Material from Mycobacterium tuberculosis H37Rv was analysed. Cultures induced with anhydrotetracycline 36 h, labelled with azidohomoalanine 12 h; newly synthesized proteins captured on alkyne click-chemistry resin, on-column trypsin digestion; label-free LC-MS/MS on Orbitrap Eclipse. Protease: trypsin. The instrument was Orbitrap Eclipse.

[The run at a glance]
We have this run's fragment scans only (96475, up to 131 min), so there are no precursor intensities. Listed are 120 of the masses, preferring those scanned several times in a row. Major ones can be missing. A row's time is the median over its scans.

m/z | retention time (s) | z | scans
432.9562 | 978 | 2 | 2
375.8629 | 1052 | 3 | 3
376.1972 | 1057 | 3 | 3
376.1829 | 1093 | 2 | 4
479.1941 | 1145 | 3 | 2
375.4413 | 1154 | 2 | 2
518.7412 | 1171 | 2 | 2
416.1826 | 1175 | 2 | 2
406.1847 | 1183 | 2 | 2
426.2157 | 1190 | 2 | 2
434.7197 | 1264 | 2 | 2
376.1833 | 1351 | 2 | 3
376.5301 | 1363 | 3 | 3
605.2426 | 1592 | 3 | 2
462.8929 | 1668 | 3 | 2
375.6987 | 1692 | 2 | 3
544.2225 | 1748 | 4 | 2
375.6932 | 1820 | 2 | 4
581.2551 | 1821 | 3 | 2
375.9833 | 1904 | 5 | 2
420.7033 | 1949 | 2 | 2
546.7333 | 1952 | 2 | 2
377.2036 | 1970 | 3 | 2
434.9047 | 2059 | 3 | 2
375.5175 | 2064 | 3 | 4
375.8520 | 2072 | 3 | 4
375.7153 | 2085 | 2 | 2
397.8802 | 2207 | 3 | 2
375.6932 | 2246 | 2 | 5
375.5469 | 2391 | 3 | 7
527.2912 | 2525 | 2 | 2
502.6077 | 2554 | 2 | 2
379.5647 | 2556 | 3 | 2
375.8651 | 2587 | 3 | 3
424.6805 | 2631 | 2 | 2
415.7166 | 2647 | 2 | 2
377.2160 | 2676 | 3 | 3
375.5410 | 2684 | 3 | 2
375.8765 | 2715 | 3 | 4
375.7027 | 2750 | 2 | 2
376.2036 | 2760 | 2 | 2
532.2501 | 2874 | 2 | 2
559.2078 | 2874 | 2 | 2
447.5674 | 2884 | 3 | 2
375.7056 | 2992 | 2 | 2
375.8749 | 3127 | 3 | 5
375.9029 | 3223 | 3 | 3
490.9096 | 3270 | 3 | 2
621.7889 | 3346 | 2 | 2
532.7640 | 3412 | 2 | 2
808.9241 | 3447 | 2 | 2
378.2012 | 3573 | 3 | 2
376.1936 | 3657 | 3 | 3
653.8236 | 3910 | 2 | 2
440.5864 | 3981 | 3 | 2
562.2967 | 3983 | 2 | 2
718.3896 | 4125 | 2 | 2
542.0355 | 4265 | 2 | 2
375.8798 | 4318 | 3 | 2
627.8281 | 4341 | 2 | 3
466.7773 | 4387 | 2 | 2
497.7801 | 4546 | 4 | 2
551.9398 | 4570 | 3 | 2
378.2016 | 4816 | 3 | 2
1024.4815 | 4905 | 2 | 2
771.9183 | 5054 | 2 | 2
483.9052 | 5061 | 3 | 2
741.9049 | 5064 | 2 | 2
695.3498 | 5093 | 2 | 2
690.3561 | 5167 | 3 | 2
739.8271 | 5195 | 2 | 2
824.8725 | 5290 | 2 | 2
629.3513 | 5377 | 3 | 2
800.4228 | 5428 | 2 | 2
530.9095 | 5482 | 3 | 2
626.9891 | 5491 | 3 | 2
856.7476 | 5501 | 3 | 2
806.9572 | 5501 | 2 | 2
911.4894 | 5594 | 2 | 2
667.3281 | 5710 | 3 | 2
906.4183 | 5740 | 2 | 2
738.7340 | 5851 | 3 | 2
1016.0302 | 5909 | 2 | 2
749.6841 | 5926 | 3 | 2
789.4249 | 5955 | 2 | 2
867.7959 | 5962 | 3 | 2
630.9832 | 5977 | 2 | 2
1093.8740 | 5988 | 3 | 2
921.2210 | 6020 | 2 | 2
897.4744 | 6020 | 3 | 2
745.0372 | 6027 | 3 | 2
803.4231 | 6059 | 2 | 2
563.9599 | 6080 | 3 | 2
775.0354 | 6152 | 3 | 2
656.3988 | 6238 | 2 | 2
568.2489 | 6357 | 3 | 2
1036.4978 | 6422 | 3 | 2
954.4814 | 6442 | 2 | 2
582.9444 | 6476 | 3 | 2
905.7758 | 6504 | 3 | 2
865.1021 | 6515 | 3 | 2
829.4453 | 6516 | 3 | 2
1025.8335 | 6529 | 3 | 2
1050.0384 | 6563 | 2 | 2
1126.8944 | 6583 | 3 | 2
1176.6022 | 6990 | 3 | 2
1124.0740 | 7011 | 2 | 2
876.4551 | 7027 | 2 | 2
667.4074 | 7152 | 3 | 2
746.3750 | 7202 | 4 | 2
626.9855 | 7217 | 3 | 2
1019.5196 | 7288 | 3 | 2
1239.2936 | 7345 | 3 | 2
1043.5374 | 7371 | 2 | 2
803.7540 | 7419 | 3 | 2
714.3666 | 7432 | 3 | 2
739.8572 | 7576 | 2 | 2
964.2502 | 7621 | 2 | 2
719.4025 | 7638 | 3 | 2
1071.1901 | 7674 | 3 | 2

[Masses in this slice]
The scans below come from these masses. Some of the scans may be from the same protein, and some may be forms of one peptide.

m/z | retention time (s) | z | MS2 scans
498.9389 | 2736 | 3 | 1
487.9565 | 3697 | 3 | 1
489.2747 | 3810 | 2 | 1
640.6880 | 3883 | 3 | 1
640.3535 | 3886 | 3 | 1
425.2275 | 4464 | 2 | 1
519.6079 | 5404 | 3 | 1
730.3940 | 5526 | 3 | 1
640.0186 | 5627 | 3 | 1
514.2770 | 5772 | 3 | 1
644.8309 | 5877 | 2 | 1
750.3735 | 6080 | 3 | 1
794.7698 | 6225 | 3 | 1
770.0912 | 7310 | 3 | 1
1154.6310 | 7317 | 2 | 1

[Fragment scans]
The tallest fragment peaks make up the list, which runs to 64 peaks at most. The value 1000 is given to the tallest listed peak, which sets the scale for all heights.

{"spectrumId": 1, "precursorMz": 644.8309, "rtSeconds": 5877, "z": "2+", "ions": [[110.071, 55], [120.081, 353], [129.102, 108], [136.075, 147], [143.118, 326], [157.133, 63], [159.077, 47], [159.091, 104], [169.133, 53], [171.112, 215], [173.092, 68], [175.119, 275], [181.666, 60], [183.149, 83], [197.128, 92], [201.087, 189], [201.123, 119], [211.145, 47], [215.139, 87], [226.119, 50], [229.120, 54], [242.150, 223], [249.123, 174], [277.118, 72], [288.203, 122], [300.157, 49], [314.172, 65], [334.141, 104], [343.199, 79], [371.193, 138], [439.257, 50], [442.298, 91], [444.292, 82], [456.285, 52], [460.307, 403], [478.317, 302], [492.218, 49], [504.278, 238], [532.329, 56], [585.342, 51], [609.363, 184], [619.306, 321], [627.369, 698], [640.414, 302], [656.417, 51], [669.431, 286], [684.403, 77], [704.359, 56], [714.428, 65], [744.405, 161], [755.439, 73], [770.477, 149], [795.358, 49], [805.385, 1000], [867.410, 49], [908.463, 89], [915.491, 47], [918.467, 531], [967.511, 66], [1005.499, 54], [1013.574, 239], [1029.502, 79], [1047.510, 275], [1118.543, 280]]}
Best hit: GLAELWDTVER
Confidence: 0.99
Source protein: Probable GTPase Rv1496 (Rv1496, P9WPZ1)
Peak labels:
- y1, 175.12
- y4, 504.28
- y5, 619.31
- y6, 805.39
- y7, 918.47
- y8, 1047.51
- y9, 1118.54
- b2, 171.11
- b3, 242.15
- b4, 371.19
- y8-18, 1029.50
- a2, 143.12
- a4, 343.20
- int. LAE, 314.17
- Imm-W, 159.09
Another precursor seems to contribute: FEGWTPLAQLK/2 at m/z 645.35, with b2 277.12, b3 334.14, y6 669.43, y7 770.48, y9 1013.57

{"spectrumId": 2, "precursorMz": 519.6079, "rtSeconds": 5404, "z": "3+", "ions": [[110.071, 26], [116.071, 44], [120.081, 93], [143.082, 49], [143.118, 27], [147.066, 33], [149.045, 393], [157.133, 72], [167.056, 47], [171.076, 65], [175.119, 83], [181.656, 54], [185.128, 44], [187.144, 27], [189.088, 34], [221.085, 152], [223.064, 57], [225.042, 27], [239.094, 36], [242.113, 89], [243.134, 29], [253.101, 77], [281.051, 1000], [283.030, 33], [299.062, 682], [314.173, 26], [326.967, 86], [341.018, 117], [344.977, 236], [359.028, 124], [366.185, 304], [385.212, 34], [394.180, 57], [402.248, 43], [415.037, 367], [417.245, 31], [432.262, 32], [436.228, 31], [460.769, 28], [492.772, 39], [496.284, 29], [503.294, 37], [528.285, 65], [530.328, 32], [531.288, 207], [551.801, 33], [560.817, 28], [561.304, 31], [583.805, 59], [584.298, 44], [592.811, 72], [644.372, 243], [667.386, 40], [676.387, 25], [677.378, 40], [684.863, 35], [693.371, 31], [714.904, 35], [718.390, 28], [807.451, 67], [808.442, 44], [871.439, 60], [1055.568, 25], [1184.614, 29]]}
Best hit: STAIEALGM[+15.9949]HLIER
Confidence: 0.90
Source protein: Probable GTPase Rv1496 (Rv1496, P9WPZ1)
Peak labels:
- y1, 175.12
- y3, 417.25
- y4, 530.33
- y5, 667.39
- y7, 871.44
- y7^2, 436.23
- y8^2, 492.77
- y9, 1055.57
- y9^2, 528.29
- y10, 1184.61
- y10^2, 592.81
- y12^2, 684.86
- b2, 189.09
- y7-64, 807.45
- y8-64^2, 460.77
- y9-64^2, 496.28
- y10-18^2, 583.81
- y10-17^2, 584.30
- b2-18, 171.08
- b3-18, 242.11
- Imm-H, 110.07

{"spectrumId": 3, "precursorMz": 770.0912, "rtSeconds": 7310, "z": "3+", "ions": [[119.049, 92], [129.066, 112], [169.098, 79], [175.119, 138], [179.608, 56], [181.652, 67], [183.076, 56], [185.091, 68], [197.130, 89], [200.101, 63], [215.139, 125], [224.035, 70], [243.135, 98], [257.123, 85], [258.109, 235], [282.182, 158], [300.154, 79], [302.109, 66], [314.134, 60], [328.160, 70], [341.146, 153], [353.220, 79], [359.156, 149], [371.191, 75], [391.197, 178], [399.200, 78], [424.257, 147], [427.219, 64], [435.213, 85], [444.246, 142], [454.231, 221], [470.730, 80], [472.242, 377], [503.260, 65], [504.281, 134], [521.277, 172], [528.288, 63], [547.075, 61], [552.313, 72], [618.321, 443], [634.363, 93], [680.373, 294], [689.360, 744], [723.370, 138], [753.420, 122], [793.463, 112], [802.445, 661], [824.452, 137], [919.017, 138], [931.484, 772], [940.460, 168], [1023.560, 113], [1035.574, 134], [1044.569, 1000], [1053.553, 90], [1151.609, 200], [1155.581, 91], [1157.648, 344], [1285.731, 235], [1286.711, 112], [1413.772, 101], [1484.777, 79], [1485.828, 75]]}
Best hit: AGELTPALAAQQILEIANLTDR
Confidence: 0.99
Source protein: Probable GTPase Rv1496 (Rv1496, P9WPZ1)
Peak labels:
- y1, 175.12
- y3, 391.20
- y4, 504.28
- y5, 618.32
- y6, 689.36
- y7, 802.45
- y8, 931.48
- y9, 1044.57
- y10, 1157.65
- y11, 1285.73
- y12, 1413.77
- y17^2, 919.02
- b2, 129.07
- b3, 258.11
- b4, 371.19
- b5, 472.24
- b8, 753.42
- b9, 824.45
- b11, 1023.56
- b12, 1151.61
- y11-18^2, 634.36
- b5-18, 454.23
- a5, 444.25
- int. PA, 169.10
- int. LT-18, 197.13
- int. LT, 215.14
- int. EL, 243.14
- int. QQ, 257.12
- int. PAL, 282.18
- int. GEL, 300.15
- int. AQQ, 328.16
- int. PALA, 353.22
- int. AAQQ, 399.20
- int. PALAA, 424.26
- int. PALAAQ, 552.31

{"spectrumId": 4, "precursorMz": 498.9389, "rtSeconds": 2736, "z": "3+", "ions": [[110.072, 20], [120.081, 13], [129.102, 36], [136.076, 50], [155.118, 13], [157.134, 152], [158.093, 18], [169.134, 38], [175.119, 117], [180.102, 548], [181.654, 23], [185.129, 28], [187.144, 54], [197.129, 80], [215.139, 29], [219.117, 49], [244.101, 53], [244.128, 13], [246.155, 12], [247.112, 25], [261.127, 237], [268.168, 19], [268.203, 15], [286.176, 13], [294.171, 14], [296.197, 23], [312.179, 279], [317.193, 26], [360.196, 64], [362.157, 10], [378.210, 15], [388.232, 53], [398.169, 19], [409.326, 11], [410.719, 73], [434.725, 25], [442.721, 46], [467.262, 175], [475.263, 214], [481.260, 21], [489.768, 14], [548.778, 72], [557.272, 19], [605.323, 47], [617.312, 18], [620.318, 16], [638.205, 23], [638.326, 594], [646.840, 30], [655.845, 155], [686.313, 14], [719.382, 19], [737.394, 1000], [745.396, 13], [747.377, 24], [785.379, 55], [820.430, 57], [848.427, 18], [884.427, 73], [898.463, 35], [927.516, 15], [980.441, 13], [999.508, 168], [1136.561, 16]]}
Best hit: AITLVESTRPDHR
Confidence: 0.99
Source protein: Probable GTPase Rv1496 (Rv1496, P9WPZ1)
Peak labels:
- y1, 175.12
- y2, 312.18
- y7^2, 434.73
- y9^2, 548.78
- y10^2, 605.32
- y11^2, 655.85
- b2, 185.13
- b3, 286.18
- y1-17, 158.09
- y2-18, 294.17
- y11-18^2, 646.84
- b3-18, 268.17
- a2, 157.13
- Imm-H, 110.07
Another precursor seems to contribute: LM[+15.9949]VYSAAAR/2 at m/z 499.26, with y2 246.16, b2 261.13, y3 317.19, b3 360.20, y4 388.23, y5 475.26, y6 638.33, y7 737.39, y8 884.43

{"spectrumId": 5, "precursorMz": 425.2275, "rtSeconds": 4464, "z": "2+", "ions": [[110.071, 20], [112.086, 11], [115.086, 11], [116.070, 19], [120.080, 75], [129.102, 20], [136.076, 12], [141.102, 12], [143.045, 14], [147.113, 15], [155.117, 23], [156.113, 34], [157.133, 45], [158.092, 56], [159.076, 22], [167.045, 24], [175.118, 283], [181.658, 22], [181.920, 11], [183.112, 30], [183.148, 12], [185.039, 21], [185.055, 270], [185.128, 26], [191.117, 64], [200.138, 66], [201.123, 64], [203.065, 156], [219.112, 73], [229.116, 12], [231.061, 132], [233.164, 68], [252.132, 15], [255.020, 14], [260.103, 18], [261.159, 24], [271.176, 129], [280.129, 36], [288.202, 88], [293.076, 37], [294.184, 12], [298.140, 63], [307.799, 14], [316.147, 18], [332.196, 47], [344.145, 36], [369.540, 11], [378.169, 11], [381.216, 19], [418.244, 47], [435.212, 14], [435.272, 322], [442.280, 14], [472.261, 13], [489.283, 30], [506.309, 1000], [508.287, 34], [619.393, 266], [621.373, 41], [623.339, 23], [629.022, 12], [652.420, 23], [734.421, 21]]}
Best hit: DDIAFLR
Confidence: 0.99
Source protein: Probable endonuclease 4 (end, P9WQ13)
Peak labels:
- y1, 175.12
- y2, 288.20
- y3, 435.27
- y4, 506.31
- y5, 619.39
- y6, 734.42
- b2, 231.06
- b3, 344.15
- y1-17, 158.09
- y2-17, 271.18
- y3-17, 418.24
- y4-17, 489.28
- a2, 203.07
- a3, 316.15
- int. IA-28, 157.13
- int. IA, 185.13
- int. AF-28, 191.12
- int. DI-28, 201.12
- int. AF, 219.11
- int. DI, 229.12
- int. FL-28, 233.16
- int. FL, 261.16
- int. IAF, 332.20
- Imm-R-17, 112.09
- Imm-F, 120.08

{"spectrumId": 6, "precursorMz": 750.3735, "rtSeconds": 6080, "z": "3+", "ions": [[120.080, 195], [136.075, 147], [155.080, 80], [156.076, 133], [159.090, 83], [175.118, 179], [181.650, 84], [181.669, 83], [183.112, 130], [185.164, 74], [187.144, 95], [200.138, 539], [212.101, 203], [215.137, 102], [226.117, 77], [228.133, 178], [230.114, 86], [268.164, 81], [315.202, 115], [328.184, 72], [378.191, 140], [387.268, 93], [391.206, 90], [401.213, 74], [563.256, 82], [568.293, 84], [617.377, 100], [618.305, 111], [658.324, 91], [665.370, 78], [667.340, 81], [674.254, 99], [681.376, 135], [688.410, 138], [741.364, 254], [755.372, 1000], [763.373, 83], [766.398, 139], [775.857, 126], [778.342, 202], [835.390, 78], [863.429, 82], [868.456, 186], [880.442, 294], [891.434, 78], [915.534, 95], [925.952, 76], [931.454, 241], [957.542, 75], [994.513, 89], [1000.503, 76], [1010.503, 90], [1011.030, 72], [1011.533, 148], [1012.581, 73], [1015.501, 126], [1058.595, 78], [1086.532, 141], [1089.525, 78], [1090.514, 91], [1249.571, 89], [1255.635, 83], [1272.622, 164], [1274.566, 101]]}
Best hit: ATGLGWLTAEYAM[+15.9949]LPSATHSR
Confidence: 0.99
Source protein: Ribonuclease PH (rph, P9WGZ7)
Peak labels:
- y1, 175.12
- y6, 658.32
- y7, 755.37
- y7^2, 378.19
- y8, 868.46
- y9, 1015.50
- y10, 1086.53
- y11, 1249.57
- y14^2, 775.86
- y18^2, 1010.50
- y20^2, 1089.53
- b3, 230.11
- b10, 1000.50
- b2-18, 155.08
- b3-18, 212.10
- b6-18, 568.29
- b7-18, 681.38
- int. GLG, 228.13
- int. WLT, 401.21
- Imm-Y, 136.08
- Imm-W, 159.09

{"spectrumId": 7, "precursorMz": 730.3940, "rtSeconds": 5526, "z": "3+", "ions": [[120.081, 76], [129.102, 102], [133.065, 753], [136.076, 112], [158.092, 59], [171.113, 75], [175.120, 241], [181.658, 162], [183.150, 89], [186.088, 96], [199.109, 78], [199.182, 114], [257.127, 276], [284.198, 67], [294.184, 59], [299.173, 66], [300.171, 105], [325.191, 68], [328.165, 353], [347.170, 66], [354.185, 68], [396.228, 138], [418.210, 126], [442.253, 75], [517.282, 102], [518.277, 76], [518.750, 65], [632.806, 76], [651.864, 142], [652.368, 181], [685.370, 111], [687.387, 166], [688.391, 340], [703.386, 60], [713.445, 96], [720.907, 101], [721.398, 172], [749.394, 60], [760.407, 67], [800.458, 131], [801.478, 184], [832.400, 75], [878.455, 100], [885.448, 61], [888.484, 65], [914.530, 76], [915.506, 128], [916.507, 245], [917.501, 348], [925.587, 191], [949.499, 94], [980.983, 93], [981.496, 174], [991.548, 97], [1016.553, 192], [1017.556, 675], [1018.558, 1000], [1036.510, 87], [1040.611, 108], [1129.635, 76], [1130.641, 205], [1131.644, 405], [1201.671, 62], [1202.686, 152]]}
Best hit: DRHANLGSGQIDPDLLVAAVK
Confidence: 0.60
Source protein: Probable endonuclease 4 (end, P9WQ13), if the peptide is right
Peak labels:
- y9, 925.59
- y10, 1040.61
- b6^2, 354.19
- b10, 1036.51
- b10^2, 518.75
- b12^2, 632.81
- y1-18, 129.10
Another precursor seems to contribute: AANALTDLGLVAGDR/2 at m/z 728.89, with y1 175.12, b3 257.13, b4 328.17, y3 347.17, y4 418.21, y7 687.39, y10 1016.55, y11 1129.64

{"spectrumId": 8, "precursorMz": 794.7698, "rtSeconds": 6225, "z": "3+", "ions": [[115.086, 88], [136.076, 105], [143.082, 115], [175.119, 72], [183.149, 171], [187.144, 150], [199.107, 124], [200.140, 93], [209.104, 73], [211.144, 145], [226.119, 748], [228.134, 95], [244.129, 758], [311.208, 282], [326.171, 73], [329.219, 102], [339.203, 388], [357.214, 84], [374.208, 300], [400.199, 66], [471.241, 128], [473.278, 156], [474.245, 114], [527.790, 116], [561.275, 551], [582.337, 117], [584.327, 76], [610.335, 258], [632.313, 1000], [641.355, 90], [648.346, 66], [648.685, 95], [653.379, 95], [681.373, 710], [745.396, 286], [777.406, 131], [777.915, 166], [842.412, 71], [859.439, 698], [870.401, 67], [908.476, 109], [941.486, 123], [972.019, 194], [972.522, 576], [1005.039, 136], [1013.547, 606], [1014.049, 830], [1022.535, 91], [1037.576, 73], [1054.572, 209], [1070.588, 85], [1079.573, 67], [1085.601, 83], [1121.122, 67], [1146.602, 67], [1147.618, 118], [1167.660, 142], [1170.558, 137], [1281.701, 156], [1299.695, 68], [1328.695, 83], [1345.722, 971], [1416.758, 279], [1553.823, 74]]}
Best hit: AATLPIYVHAPYLINLASANNR
Confidence: 0.99
Source protein: Probable endonuclease 4 (end, P9WQ13)
Peak labels:
- y1, 175.12
- y4, 474.25
- y5, 561.28
- y6, 632.31
- y7, 745.40
- y8, 859.44
- y9, 972.52
- y10, 1085.60
- y12, 1345.72
- y13, 1416.76
- y14, 1553.82
- y14^2, 777.41
- y16^2, 908.48
- y18^2, 1013.55
- b2, 143.08
- b3, 244.13
- b4, 357.21
- b10, 1037.58
- y8-17, 842.41
- y12-17, 1328.70
- y18-17^2, 1005.04
- y21-17^2, 1147.62
- b3-18, 226.12
- b4-18, 339.20
- a2, 115.09
- a4, 329.22
- int. LP-28, 183.15
- int. IN-28, 200.14
- int. HA, 209.10
- int. LP, 211.14
- int. IN, 228.13
- int. PIY, 374.21
- int. YVH, 400.20
- int. PIYV, 473.28
- int. PIYVH, 610.34
- int. PIYVHA, 681.37
- Imm-Y, 136.08
- y18^2+i, 1014.05

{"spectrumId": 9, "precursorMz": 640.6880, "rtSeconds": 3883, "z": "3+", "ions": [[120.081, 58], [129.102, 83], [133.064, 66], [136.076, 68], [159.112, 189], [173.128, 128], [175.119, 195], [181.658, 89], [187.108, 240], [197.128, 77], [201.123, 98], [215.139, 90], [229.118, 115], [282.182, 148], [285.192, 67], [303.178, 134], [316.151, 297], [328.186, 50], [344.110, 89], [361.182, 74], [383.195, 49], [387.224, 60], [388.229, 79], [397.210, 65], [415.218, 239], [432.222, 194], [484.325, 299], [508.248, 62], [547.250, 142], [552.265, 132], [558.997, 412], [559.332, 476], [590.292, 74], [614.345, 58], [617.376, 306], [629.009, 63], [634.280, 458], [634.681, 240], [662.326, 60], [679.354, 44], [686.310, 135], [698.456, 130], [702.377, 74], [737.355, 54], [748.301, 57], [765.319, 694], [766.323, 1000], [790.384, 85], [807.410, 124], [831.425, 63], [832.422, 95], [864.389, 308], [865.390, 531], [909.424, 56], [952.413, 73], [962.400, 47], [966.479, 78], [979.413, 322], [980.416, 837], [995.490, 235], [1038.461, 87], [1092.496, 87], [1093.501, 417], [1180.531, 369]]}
Best hit: EDGRLDHELRPVIITR isolated at M+1
Confidence: 0.60
Source protein: Ribonuclease PH (rph, P9WGZ7), if the peptide is right
Peak labels:
- y1, 175.12
- y6, 698.46
- y8^2, 484.33
- y10^2, 617.38
- y14^3, 559.00
- b6, 686.31
- b8, 952.41
- prec-17^3, 634.68
- y14^3+i, 559.33

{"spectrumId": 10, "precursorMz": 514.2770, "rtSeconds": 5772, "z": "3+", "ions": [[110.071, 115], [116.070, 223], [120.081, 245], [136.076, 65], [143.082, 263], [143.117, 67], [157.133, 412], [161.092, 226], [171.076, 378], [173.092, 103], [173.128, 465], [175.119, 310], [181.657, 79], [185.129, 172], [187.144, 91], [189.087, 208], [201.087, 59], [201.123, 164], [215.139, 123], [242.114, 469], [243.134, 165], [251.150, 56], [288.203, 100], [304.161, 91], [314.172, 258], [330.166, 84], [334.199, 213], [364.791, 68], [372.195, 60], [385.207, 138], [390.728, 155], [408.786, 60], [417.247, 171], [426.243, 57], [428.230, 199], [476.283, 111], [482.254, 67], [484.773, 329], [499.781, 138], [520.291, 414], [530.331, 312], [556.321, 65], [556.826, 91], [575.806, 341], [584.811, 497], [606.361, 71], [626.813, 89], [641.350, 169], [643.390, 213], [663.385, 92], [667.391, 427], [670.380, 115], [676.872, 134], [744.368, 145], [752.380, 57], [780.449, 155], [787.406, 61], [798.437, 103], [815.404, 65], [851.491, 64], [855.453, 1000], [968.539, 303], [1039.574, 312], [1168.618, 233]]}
Relative to scan 2, this peptide measures about 15.99 Da lighter. The peaks in common include scan 2's b2, y1, y3, y4 and y5. Shifted by that mass, divided by the ion's charge: that scan's y7 to 855.45, y7^2 to 428.23, y8^2 to 484.77, y9 to 1039.57, y9^2 to 520.29.
Best hit: STAIEALGMHLIER
Confidence: 0.99
Source protein: Probable GTPase Rv1496 (Rv1496, P9WPZ1)
Peak labels:
- y1, 175.12
- y2, 304.16
- y3, 417.25
- y4, 530.33
- y5, 667.39
- y5^2, 334.20
- y6, 798.44
- y7, 855.45
- y7^2, 428.23
- y8, 968.54
- y8^2, 484.77
- y9, 1039.57
- y9^2, 520.29
- y10, 1168.62
- y10^2, 584.81
- y11^2, 641.35
- y12^2, 676.87
- b2, 189.09
- y10-18^2, 575.81
- b2-18, 171.08
- b3-18, 242.11
- a2, 161.09
- int. AI-28, 157.13
- int. TA, 173.09
- int. AI, 185.13
- int. EA, 201.09
- int. IE-28, 215.14
- int. IE, 243.13
- int. HL, 251.15
- int. AIE, 314.17
- int. AIEA, 385.21
- Imm-H, 110.07
Another precursor seems to contribute: SLEVIFAHGVAAVAR/3 at m/z 513.96, with b2 201.12, b3 330.17, y7 643.39, y8 780.45, y9 851.49

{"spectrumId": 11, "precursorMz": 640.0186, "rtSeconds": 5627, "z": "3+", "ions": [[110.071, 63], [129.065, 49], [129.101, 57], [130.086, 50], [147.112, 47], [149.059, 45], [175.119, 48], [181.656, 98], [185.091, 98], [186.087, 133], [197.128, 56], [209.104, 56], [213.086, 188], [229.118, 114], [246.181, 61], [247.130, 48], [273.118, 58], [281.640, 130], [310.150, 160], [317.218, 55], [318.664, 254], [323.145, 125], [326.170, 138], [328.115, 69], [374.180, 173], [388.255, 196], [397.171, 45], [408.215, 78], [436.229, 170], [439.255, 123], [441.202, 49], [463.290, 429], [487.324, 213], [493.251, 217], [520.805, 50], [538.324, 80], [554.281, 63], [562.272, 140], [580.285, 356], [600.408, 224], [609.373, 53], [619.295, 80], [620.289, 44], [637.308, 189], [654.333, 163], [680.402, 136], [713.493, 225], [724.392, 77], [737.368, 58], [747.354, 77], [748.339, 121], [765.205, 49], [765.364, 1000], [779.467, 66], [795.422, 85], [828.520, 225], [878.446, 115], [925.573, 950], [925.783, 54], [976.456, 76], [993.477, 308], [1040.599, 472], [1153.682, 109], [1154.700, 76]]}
Best hit: HANLGSGQIDPDLLVAAVK
Confidence: 0.99
Source protein: Probable endonuclease 4 (end, P9WQ13)
Peak labels:
- y1, 147.11
- y2, 246.18
- y3, 317.22
- y4, 388.26
- y5, 487.32
- y6, 600.41
- y7, 713.49
- y8, 828.52
- y9, 925.57
- y9^2, 463.29
- y10, 1040.60
- y10^2, 520.81
- y11, 1153.68
- b2, 209.10
- b3, 323.15
- b4, 436.23
- b5, 493.25
- b5^2, 247.13
- b6, 580.29
- b7, 637.31
- b8, 765.36
- b9, 878.45
- b10, 993.48
- y1-18, 129.10
- y1-17, 130.09
- b6-18, 562.27
- b6-18^2, 281.64
- b7-18, 619.30
- b7-18^2, 310.15
- b8-18, 747.35
- b8-17, 748.34
- b8-18^2, 374.18
- b10-17, 976.46
- a8, 737.37
- int. DP-28, 185.09
- int. AN, 186.09
- int. DP, 213.09
- int. ID, 229.12
- int. SGQ, 273.12
- int. IDP, 326.17
- int. DPD, 328.12
- int. PDLL, 439.26
- int. PDLLV, 538.32
- Imm-H, 110.07

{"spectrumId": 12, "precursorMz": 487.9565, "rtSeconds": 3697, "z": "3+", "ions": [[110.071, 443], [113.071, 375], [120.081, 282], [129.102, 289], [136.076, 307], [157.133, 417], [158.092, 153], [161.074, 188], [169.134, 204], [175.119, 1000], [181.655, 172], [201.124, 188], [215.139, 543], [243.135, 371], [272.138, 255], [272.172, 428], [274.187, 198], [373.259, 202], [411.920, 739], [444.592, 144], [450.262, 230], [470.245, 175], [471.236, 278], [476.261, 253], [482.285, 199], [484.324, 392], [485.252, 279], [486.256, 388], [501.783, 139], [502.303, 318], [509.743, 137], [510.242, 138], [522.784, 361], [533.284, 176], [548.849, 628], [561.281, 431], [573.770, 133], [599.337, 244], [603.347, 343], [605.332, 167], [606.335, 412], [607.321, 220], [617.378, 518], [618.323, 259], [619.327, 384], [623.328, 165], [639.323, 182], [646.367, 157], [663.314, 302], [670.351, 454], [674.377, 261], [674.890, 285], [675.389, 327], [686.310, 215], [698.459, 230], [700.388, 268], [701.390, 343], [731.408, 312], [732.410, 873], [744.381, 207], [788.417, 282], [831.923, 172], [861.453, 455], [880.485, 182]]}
Best hit: LDHELRPVIITR
Confidence: 0.99
Source protein: Ribonuclease PH (rph, P9WGZ7)
Peak labels:
- y1, 175.12
- y6, 698.46
- y8^2, 484.32
- y9^2, 548.85
- y10^2, 617.38
- y10^3, 411.92
- y11^2, 674.89
- y11^3, 450.26
- b7, 861.45
- y1-17, 158.09
- a2, 201.12
- prec-17^3, 482.29
- Imm-H, 110.07
- y11^2+i, 675.39
Another precursor seems to contribute: SRYPGLNATEVVR/3 at m/z 487.93, with y2 274.19, y3 373.26, y4 502.30, b5 561.28, y5 603.35

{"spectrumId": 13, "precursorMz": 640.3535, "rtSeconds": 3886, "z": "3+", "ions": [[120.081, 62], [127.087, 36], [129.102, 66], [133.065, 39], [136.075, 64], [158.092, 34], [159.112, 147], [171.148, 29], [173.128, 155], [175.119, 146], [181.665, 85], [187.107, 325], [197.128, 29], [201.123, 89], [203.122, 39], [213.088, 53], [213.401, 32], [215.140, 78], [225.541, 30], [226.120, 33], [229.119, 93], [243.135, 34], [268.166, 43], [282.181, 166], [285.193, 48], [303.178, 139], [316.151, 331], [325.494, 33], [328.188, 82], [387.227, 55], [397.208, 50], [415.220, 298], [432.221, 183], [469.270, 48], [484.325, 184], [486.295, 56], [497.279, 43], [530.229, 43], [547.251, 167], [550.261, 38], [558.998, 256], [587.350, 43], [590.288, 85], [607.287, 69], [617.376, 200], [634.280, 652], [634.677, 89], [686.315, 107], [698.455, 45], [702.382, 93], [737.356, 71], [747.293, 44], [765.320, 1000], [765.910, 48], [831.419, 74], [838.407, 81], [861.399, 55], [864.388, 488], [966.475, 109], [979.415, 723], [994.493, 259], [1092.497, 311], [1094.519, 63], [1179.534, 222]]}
Relative to scan 12, this peptide measures about 457.19 Da heavier. The peaks in common include scan 12's y1, y6, y8^2 and y10^2.
Best hit: EDGRLDHELRPVIITR
Confidence: 0.90
Source protein: Ribonuclease PH (rph, P9WGZ7)
Peak labels:
- y1, 175.12
- y6, 698.46
- y8^2, 484.33
- y10^2, 617.38
- y14^3, 559.00
- b6, 686.32
- b13^2, 765.91
- y1-17, 158.09
- prec-17^3, 634.68

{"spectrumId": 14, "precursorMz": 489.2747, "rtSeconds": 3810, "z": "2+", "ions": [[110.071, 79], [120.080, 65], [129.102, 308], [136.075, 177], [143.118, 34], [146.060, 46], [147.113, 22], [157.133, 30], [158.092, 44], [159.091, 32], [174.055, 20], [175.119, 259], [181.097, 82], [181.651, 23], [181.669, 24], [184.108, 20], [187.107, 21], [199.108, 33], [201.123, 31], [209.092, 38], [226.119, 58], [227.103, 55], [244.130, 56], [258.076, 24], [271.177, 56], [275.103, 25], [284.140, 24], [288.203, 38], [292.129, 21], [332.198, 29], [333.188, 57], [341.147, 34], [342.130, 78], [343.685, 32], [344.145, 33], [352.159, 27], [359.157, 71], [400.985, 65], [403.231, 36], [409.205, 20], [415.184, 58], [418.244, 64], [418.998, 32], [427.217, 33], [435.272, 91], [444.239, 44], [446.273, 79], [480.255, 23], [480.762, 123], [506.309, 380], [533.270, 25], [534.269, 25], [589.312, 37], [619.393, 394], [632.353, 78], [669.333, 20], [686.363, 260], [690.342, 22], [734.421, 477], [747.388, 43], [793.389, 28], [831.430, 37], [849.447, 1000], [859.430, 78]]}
Compared with scan 5, this peptide measures about 128.09 Da heavier. Recurring here: scan 5's y1, y2, y3, y4, y5 and y6. Shifted by that mass: that scan's b2 to 359.16 (b3 here).
Best hit: KDDIAFLR
Confidence: 0.99
Source protein: Probable endonuclease 4 (end, P9WQ13)
Peak labels:
- y1, 175.12
- y2, 288.20
- y3, 435.27
- y4, 506.31
- y5, 619.39
- y6, 734.42
- y7, 849.45
- b2, 244.13
- b3, 359.16
- b6, 690.34
- y1-17, 158.09
- y2-17, 271.18
- y3-17, 418.24
- y7-18, 831.43
- b2-18, 226.12
- b2-17, 227.10
- b3-18, 341.15
- b3-17, 342.13
- prec-17^2, 480.76
- int. IAF, 332.20
- int. DDI, 344.15
- int. DDIA, 415.18
- Imm-F, 120.08

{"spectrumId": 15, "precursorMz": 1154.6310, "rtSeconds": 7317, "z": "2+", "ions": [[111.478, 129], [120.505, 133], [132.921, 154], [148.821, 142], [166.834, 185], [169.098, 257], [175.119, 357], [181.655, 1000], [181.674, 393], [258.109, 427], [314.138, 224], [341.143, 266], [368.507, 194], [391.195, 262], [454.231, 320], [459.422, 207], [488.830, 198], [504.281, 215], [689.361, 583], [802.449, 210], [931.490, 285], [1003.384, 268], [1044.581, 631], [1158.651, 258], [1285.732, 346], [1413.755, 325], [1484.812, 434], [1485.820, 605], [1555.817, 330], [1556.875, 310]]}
Same neutral mass as scan 3, in a different charge state and at about the same time. Shared peaks include scan 3's y3, y4, y6, y7, y8, y9, y11 and y12.
Best hit: AGELTPALAAQQILEIANLTDR
Confidence: 0.99
Source protein: Probable GTPase Rv1496 (Rv1496, P9WPZ1)
Peak labels:
- y1, 175.12
- y3, 391.20
- y4, 504.28
- y6, 689.36
- y7, 802.45
- y8, 931.49
- y9, 1044.58
- y11, 1285.73
- y12, 1413.76
- y13, 1484.81
- y14, 1555.82
- b3, 258.11
- b5-18, 454.23
- int. PA, 169.10
- y13+i, 1485.82

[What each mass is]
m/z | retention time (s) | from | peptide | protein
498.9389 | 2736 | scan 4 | AITLVESTRPDHR | Rv1496
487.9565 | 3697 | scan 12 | LDHELRPVIITR | rph
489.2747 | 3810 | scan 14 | KDDIAFLR | end
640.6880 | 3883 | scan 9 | EDGRLDHELRPVIITR isolated at M+1 (uncertain) | rph, if the peptide is right
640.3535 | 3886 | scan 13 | EDGRLDHELRPVIITR | rph
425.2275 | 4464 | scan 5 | DDIAFLR | end
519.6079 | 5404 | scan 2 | STAIEALGM[+15.9949]HLIER | Rv1496
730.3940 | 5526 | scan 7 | DRHANLGSGQIDPDLLVAAVK (uncertain) | end, if the peptide is right
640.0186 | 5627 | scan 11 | HANLGSGQIDPDLLVAAVK | end
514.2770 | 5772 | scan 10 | STAIEALGMHLIER | Rv1496
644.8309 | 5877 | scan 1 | GLAELWDTVER | Rv1496
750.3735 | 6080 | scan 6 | ATGLGWLTAEYAM[+15.9949]LPSATHSR | rph
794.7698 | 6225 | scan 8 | AATLPIYVHAPYLINLASANNR | end
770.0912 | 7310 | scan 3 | AGELTPALAAQQILEIANLTDR | Rv1496
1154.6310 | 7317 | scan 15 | AGELTPALAAQQILEIANLTDR | Rv1496

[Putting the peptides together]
- Scans 1, 2, 3, 4, 10 and 15: 4 peptides of Probable GTPase Rv1496 (Rv1496, P9WPZ1). These scans cover residues 31-43, 74-87, 251-261 and 315-336 of its 336 residues.
- Scans 5, 8, 11 and 14: 4 peptides of Probable endonuclease 4 (end, P9WQ13). These scans cover residues 48-69, 206-224 and 240-247 of its 252 residues. Scan 7 may belong here too.
- Scans 6, 12 and 13: 3 peptides of Ribonuclease PH (rph, P9WGZ7). These scans cover residues 5-20 and 55-75 of its 259 residues. Scan 9 may belong here too.